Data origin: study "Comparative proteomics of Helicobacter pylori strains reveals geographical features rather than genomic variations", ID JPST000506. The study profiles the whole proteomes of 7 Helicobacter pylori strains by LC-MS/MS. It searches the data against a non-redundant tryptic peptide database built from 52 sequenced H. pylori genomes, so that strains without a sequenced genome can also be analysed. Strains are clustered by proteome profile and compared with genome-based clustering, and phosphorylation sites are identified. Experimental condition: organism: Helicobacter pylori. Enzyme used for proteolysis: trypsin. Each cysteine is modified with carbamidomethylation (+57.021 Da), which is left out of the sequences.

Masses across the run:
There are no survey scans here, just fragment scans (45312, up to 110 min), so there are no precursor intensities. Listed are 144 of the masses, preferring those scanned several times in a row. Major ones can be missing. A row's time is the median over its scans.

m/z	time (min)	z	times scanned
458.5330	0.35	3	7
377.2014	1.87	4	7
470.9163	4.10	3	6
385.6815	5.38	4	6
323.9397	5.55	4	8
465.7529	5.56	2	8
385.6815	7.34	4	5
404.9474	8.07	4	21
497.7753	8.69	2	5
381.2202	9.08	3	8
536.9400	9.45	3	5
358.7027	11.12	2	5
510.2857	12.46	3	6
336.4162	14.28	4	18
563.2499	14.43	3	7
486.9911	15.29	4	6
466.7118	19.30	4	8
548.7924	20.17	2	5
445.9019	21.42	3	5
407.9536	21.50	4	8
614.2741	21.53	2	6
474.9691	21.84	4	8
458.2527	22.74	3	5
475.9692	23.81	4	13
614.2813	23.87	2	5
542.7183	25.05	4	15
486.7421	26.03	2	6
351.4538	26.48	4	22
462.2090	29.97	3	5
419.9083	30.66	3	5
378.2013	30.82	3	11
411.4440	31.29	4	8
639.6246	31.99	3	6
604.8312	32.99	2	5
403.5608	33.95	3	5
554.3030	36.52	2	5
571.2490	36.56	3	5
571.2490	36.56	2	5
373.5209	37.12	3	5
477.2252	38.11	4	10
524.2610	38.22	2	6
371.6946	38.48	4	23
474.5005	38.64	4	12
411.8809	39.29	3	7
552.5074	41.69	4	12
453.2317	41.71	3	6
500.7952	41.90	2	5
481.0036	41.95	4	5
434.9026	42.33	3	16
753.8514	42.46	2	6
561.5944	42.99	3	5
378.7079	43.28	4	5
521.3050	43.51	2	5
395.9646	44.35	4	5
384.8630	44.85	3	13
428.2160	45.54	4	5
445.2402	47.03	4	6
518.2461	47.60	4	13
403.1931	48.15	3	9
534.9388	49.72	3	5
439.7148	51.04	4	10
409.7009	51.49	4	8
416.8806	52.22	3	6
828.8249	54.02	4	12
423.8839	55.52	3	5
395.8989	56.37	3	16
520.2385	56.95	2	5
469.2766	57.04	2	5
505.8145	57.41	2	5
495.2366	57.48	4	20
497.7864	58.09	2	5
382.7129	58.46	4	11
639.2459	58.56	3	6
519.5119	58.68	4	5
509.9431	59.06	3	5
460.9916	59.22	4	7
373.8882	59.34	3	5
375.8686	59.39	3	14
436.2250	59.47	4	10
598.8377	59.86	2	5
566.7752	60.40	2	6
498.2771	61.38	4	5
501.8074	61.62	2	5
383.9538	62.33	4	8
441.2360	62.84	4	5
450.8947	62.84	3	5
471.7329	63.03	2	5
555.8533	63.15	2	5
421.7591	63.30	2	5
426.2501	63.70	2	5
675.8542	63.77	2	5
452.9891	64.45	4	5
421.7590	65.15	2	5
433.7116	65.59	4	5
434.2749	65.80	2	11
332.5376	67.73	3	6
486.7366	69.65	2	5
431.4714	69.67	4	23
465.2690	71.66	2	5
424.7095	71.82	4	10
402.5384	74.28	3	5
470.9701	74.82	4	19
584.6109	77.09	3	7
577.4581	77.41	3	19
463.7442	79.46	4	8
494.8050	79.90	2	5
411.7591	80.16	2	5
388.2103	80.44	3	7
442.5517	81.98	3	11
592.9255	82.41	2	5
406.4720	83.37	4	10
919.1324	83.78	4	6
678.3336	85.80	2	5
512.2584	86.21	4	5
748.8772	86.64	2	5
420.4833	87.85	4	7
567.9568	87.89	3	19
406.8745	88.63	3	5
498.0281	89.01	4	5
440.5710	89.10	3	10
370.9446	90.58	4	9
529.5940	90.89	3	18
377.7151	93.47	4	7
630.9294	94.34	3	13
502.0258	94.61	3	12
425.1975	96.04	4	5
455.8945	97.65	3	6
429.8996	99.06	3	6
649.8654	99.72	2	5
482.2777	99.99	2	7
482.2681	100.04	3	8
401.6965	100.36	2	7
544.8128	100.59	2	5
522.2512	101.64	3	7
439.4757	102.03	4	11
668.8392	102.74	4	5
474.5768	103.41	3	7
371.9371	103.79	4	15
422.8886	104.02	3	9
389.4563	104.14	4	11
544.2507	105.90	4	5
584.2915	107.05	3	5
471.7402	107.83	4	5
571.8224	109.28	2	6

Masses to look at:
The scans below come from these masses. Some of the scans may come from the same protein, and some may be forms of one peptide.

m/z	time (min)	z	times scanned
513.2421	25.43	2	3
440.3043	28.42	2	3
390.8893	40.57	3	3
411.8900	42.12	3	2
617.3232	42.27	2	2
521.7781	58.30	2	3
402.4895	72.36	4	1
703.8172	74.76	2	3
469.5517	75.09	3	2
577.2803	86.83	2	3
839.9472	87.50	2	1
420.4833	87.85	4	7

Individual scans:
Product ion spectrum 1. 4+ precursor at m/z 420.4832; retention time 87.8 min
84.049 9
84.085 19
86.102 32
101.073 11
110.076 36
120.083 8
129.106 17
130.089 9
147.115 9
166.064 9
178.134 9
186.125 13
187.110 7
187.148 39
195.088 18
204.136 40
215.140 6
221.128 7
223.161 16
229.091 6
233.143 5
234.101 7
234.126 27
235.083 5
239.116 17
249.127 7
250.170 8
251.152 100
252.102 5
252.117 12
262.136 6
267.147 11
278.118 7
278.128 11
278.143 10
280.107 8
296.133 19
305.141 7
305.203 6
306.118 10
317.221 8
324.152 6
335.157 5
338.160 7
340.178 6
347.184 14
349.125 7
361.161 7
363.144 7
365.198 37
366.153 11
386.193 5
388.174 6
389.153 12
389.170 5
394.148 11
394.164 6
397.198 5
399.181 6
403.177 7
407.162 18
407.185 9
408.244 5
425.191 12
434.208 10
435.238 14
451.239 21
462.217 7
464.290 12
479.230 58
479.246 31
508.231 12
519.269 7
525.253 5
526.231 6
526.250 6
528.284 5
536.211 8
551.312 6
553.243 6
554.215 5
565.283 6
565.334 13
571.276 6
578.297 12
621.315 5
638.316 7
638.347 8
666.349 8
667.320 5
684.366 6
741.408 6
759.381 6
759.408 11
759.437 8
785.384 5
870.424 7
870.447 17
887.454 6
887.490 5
Call: LHNNVTLQGHTFIGK
Match confidence: 99%
Source protein: Acyl-[acyl-carrier-protein]--UDP-N-acetylglucosamine O-acyltransferase (lpxA, Q9ZJL7)
Interpreted peaks: 251.15 [b2] | 479.23 [b4] | 204.14 [y2] | 365.20 [b3] | 870.45 [y8-NH3] | 223.16 [a2] | 435.24 [y8-H2O^2+] | 347.18 [b3-H2O] | 186.13 [y2-H2O] | 565.33 [y5] | 578.30 [b5] | 464.29 [y4] | 759.41 [y7] | 101.07 [Q immonium] | 366.15 [internal-HNN] | 147.12 [y1] | 130.09 [y1-NH3] | 317.22 [y3] | 120.08 [F immonium] | 462.22 [b4-NH3] | 187.11 [y2-NH3] | 551.31 [y10^2+] | 741.41 [y7-H2O] | 340.18 [b6^2+] | 233.14 [b2-H2O] | 887.49 [y8]

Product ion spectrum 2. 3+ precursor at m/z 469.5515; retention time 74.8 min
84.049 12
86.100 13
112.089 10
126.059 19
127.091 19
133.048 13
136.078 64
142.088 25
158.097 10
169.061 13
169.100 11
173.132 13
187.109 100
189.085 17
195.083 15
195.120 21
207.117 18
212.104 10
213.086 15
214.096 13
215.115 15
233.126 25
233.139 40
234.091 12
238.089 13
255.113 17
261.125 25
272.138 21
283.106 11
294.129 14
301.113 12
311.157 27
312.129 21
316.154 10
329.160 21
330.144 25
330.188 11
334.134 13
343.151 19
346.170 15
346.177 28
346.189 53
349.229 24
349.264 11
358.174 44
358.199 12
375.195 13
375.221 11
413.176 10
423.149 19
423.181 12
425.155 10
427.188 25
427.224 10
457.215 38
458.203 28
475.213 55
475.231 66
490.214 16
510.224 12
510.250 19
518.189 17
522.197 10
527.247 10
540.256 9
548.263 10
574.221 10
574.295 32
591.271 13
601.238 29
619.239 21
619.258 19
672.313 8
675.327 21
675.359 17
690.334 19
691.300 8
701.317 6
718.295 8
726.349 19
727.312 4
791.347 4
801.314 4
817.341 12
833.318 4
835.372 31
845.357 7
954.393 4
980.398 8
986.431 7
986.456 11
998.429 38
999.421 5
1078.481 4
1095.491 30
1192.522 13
Call: DVPPYCTVEGNR
Match confidence: 99%
Source protein: Acyl-[acyl-carrier-protein]--UDP-N-acetylglucosamine O-acyltransferase (lpxA, Q9ZJL7)
Interpreted peaks: 187.11 [a2] | 475.23 [y4] | 136.08 [Y immonium] | 346.19 [y3] | 358.17 [internal-PPY] | 457.22 [y4-H2O] | 998.43 [y8] | 574.30 [y5] | 835.37 [y7] | 1095.49 [y9] | 458.20 [y4-NH3] | 329.16 [y3-NH3] | 272.14 [y2-NH3] | 619.26 [internal-PPYCT] | 1192.52 [y10] | 301.11 [internal-EGN] | 283.11 [internal-EGN-H2O] | 112.09 [R-NH3 immonium] | 1078.48 [y9-NH3]

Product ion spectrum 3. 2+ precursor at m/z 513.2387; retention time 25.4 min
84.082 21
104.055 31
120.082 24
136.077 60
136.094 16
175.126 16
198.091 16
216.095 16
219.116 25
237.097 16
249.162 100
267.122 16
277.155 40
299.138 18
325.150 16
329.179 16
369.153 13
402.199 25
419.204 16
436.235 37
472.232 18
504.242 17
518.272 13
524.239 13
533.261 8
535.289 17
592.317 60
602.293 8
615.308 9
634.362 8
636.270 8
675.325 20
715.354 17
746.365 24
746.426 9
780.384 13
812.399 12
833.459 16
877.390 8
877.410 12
Call: QSAM(ox)GVFNR
Match confidence: 95%
Source protein: a variant or close relative of Glycolate oxidase subunit (GlcD) (HP_0509, O25250)
Interpreted peaks: 592.32 [y5] | 436.24 [y3] | 104.06 [M immonium] | 120.08 [F immonium] | 535.29 [y4] | 504.24 [p-H2O^2+] | 419.20 [y3-NH3] | 198.09 [b2-H2O] | 216.10 [b2] | 518.27 [y4-NH3]

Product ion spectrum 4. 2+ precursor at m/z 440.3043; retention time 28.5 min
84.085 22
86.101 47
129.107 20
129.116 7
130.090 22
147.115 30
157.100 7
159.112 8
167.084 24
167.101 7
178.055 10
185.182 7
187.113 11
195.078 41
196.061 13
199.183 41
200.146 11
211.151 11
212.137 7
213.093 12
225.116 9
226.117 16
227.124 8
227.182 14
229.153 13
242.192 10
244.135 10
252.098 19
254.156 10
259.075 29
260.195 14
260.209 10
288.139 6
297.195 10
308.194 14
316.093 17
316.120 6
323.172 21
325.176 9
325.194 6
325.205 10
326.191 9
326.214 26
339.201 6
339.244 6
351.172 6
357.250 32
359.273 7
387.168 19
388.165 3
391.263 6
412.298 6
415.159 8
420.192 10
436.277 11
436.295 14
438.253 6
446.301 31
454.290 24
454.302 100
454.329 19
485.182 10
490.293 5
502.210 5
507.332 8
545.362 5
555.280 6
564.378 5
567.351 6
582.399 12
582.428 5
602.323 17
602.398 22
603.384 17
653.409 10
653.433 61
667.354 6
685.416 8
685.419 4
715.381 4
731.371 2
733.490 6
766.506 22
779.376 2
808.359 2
Call: LLAKPPLK
Match confidence: 99%
Source protein: Glycolate oxidase subunit (GlcD) (HP_0509, O25250)
Interpreted peaks: 454.30 [y4] | 653.43 [y6] | 199.18 [a2] | 357.25 [y3] | 147.12 [y1] | 602.40 [b6-H2O] | 766.51 [y7] | 603.38 [b6-NH3] | 308.19 [internal-PPL] | 260.20 [y2] | 436.30 [y4-H2O] | 582.40 [y5] | 733.49 [b7]

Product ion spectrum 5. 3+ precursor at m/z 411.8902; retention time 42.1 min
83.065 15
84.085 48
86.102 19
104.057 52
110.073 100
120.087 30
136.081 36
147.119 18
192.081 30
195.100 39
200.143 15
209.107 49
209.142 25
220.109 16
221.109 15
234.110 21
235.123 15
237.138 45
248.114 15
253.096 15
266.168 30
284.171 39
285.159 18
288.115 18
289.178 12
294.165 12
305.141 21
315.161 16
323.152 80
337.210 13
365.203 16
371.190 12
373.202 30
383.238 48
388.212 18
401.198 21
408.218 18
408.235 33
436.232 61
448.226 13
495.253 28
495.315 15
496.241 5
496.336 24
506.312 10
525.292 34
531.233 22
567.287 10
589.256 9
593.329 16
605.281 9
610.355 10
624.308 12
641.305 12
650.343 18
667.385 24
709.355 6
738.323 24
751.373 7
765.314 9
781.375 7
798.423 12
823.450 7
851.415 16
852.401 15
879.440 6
Call: AHGGIMGNIVHK
Match confidence: 99%
Source protein: Carboxylate transporter (AM496_07140, A0ABD4B3U8)
Interpreted peaks: 110.07 [H immonium] | 323.15 [b4] | 436.23 [b5] | 209.11 [b2] | 383.24 [y3] | 284.17 [y2] | 408.24 [a5] | 667.39 [y6] | 738.32 [b8] | 305.14 [b4-H2O] | 851.42 [b9] | 248.11 [b3-H2O] | 798.42 [y7]

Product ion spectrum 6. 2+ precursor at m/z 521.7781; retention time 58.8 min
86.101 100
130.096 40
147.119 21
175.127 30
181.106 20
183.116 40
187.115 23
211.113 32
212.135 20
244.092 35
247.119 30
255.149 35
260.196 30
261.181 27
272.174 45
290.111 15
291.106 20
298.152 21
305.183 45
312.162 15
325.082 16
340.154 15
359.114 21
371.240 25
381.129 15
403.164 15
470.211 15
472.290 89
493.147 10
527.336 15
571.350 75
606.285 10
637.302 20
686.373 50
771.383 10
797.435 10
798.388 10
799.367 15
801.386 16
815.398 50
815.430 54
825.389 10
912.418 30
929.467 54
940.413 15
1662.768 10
Call: LNEDVTVPR
Match confidence: 99%
Source protein: Glycolate oxidase subunit (GlcD) (HP_0509, O25250)
Interpreted peaks: 472.29 [y4] | 571.35 [y5] | 815.43 [y7] | 929.47 [y8] | 686.37 [y6] | 272.17 [y2] | 255.15 [y2-NH3] | 371.24 [y3] | 340.15 [b3-NH3] | 771.38 [b7] | 798.39 [y7-NH3]

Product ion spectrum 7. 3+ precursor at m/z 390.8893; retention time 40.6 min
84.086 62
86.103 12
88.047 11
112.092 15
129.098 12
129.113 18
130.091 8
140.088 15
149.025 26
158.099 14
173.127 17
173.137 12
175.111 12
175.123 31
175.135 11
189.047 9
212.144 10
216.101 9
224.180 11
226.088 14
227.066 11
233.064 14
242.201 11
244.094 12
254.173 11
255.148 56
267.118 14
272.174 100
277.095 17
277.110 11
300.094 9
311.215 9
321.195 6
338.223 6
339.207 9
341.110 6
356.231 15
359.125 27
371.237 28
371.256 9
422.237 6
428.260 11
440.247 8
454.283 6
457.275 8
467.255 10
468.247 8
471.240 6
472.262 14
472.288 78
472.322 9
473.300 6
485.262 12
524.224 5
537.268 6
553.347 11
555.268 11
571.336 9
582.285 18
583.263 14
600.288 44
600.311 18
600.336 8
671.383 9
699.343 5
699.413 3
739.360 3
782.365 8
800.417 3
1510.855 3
Compared with scan 6, the neutral mass is about 128.10 Da heavier. The peaks in common include scan 6's y2, y3 and y4.
Call: KLNEDVTVPR
Match confidence: 99%
Source protein: Glycolate oxidase subunit (GlcD) (HP_0509, O25250)
Interpreted peaks: 272.17 [y2] | 472.29 [y4] | 255.15 [y2-NH3] | 600.29 [b5] | 371.24 [y3] | 129.11 [R immonium] | 582.29 [b5-H2O] | 356.23 [b3] | 583.26 [b5-NH3] | 244.09 [internal-NE] | 485.26 [b4] | 553.35 [y5-H2O] | 224.18 [b2-H2O] | 467.26 [b4-H2O] | 339.21 [b3-NH3] | 468.25 [b4-NH3] | 457.28 [a4] | 454.28 [y4-H2O] | 338.22 [b3-H2O] | 800.42 [b7]

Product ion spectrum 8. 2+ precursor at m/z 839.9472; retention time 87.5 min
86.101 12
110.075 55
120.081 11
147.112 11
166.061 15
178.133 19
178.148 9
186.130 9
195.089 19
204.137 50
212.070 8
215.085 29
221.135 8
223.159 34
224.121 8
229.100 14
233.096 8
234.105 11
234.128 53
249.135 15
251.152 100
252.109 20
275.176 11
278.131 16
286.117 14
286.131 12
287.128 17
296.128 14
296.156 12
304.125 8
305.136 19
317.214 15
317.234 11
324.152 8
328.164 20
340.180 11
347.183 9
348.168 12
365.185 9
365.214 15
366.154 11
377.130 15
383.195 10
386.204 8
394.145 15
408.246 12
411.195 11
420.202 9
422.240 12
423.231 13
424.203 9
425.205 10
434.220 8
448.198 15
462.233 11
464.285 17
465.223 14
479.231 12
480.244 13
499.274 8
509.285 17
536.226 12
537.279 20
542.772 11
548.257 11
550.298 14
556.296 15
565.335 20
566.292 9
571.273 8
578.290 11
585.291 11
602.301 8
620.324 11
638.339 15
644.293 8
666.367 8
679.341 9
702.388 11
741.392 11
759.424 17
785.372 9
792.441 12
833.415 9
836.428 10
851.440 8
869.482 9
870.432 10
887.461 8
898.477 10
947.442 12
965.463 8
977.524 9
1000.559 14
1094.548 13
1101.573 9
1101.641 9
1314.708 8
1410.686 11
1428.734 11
The same neutral mass as scan 1, at another charge and at about the same time. Shared peaks include scan 1's b2, b4, y1, y2, y3, y4, y5 and y7.
Call: LHNNVTLQGHTFIGK
Match confidence: 99%
Source protein: Acyl-[acyl-carrier-protein]--UDP-N-acetylglucosamine O-acyltransferase (lpxA, Q9ZJL7)
Interpreted peaks: 251.15 [b2] | 204.14 [y2] | 223.16 [a2] | 565.34 [y5] | 759.42 [y7] | 464.29 [y4] | 317.21 [y3] | 1000.56 [y9] | 348.17 [b3-NH3] | 792.44 [b7] | 479.23 [b4] | 741.39 [y7-H2O] | 147.11 [y1] | 1428.73 [y13] | 120.08 [F immonium] | 366.15 [internal-HNN] | 702.39 [y6] | 870.43 [y8-NH3] | 679.34 [b6] | 347.18 [b3-H2O] | 977.52 [b9] | 1314.71 [y12] | 887.46 [y8]

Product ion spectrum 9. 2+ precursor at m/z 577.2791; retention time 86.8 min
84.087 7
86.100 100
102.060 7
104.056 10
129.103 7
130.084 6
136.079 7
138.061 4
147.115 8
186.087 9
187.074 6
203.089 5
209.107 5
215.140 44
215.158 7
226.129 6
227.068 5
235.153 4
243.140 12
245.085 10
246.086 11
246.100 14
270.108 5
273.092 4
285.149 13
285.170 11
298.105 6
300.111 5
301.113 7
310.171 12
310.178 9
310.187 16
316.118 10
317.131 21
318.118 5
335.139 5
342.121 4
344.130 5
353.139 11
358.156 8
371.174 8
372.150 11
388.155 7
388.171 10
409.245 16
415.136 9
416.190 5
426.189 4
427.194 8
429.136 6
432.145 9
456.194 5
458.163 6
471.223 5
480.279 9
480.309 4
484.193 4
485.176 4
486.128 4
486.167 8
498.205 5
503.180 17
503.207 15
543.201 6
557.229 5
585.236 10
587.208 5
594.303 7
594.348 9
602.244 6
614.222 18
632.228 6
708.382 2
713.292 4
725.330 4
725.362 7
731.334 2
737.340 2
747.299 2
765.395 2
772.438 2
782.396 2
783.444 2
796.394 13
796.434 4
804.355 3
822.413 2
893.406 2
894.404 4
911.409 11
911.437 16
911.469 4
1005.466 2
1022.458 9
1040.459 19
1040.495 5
Call: IEDAMNAVYK
Match confidence: 99%
Source protein: Glycolate oxidase subunit (GlcD) (HP_0509, O25250)
Interpreted peaks: 215.14 [a2] | 1040.46 [y9] | 409.25 [y3] | 911.44 [y8] | 796.39 [y7] | 310.18 [y2] | 1022.46 [y9-H2O] | 480.28 [y4] | 358.16 [b3] | 147.12 [y1] | 136.08 [Y immonium] | 129.10 [y1-H2O] | 725.36 [y6] | 130.08 [y1-NH3] | 894.40 [y8-NH3] | 893.41 [y8-H2O]

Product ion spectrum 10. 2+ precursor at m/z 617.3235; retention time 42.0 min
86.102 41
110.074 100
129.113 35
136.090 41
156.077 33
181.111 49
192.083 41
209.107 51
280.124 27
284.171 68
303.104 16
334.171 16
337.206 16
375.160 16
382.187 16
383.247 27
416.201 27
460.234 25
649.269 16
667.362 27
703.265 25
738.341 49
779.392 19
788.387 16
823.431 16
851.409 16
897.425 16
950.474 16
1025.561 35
Same neutral mass as scan 5, at another charge and at about the same time. The peaks in common include that scan's b2, b9, y2 and y3.
Call: AHGGIMGNIVHK
Match confidence: 90%
Source protein: Carboxylate transporter (AM496_07140, A0ABD4B3U8)
Interpreted peaks: 110.07 [H immonium] | 284.17 [y2] | 209.11 [b2] | 181.11 [a2] | 738.34 [b8] | 1025.56 [y10] | 416.20 [internal-IMGN] | 383.25 [y3] | 823.43 [a9] | 851.41 [b9] | 950.47 [b10]

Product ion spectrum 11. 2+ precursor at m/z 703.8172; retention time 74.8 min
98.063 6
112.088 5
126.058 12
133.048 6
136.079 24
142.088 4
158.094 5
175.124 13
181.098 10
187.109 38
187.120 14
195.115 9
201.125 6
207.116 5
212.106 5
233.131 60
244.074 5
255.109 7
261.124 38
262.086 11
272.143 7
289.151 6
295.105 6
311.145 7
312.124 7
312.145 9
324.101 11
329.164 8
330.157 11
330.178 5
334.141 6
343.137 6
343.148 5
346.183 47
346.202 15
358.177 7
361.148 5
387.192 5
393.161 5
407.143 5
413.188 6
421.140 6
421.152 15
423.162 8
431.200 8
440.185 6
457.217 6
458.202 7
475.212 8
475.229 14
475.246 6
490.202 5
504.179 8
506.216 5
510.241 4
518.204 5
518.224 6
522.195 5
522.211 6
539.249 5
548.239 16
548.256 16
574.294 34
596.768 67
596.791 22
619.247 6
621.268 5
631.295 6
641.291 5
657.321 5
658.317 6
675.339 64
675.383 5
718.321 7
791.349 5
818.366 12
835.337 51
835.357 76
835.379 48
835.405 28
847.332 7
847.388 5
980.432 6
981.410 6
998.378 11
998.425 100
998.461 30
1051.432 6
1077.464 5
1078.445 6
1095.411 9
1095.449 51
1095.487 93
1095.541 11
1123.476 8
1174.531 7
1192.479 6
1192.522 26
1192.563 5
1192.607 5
Same neutral mass as scan 2, in a different charge state and at about the same time. The peaks in common include scan 2's y3, y4, y5, y7, y8, y9 and y10.
Call: DVPPYCTVEGNR
Match confidence: 99%
Source protein: Acyl-[acyl-carrier-protein]--UDP-N-acetylglucosamine O-acyltransferase (lpxA, Q9ZJL7)
Interpreted peaks: 998.43 [y8] | 1095.49 [y9] | 596.77 [y10^2+] | 675.34 [y6] | 835.38 [y7] | 346.18 [y3] | 187.11 [a2] | 261.12 [internal-PY] | 574.29 [y5] | 1192.52 [y10] | 548.26 [y9^2+] | 421.15 [internal-PYC] | 475.23 [y4] | 262.09 [internal-CT] | 324.10 [internal-YC] | 329.16 [y6-H2O^2+] | 1174.53 [y10-H2O] | 458.20 [y4-NH3] | 358.18 [internal-PPY] | 718.32 [internal-PPYCTV] | 981.41 [y8-NH3] | 201.13 [internal-TV] | 457.22 [y4-H2O] | 980.43 [y8-H2O] | 658.32 [y6-NH3] | 1078.45 [y9-NH3] | 1077.46 [y9-H2O] | 158.09 [y1-NH3] | 539.25 [y9-H2O^2+] | 657.32 [y6-H2O] | 621.27 [internal-PYCTV] | 112.09 [R-NH3 immonium] | 244.07 [internal-CT-H2O] | 518.20 [internal-PPYC]

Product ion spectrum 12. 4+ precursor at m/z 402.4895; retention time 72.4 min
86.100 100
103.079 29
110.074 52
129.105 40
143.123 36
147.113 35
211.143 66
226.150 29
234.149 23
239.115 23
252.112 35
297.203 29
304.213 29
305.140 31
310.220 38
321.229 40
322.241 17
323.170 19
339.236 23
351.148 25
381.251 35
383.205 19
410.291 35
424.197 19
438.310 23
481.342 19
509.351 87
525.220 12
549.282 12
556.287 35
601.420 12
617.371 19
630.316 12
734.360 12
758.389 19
Call: KPLVAIGGITTHNASK
Match confidence: 90%
Source protein: Thiamine-phosphate synthase (thiE, A0ABD7CDC2)
Interpreted peaks: 86.10 [L/I immonium] | 509.35 [b5] | 211.14 [b4-NH3^2+] | 110.07 [H immonium] | 321.23 [b3-H2O] | 147.11 [y1] | 381.25 [internal-PLVA] | 556.29 [y5] | 234.15 [y2] | 339.24 [b3] | 438.31 [b4] | 424.20 [internal-THNA] | 758.39 [y7]

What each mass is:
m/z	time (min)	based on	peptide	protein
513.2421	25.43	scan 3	QSAM(ox)GVFNR	a variant or close relative of Glycolate oxidase subunit (GlcD) (O25250)
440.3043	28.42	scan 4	LLAKPPLK	Glycolate oxidase subunit (GlcD) (O25250)
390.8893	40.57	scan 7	KLNEDVTVPR	Glycolate oxidase subunit (GlcD) (O25250)
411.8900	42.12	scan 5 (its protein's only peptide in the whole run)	AHGGIMGNIVHK	Carboxylate transporter (A0ABD4B3U8) (rests on one peptide)
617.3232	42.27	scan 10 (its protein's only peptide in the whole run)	AHGGIMGNIVHK	Carboxylate transporter (A0ABD4B3U8) (rests on one peptide)
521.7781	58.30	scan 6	LNEDVTVPR	Glycolate oxidase subunit (GlcD) (O25250)
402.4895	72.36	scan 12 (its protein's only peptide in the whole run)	KPLVAIGGITTHNASK	thiE (rests on one peptide)
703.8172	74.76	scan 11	DVPPYCTVEGNR	lpxA
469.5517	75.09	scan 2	DVPPYCTVEGNR	lpxA
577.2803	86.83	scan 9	IEDAMNAVYK	Glycolate oxidase subunit (GlcD) (O25250)
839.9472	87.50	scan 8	LHNNVTLQGHTFIGK	lpxA
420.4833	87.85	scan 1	LHNNVTLQGHTFIGK	lpxA

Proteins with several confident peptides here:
- Scans 1, 2, 8 and 11: 2 peptides of Acyl-[acyl-carrier-protein]--UDP-N-acetylglucosamine O-acyltransferase (lpxA, Q9ZJL7). These scans cover residues 40-54 and 176-187 of its 270 residues.
- Scans 3, 4, 6, 7 and 9: 5 peptides of Glycolate oxidase subunit (GlcD) (HP_0509, O25250) or of its close relatives.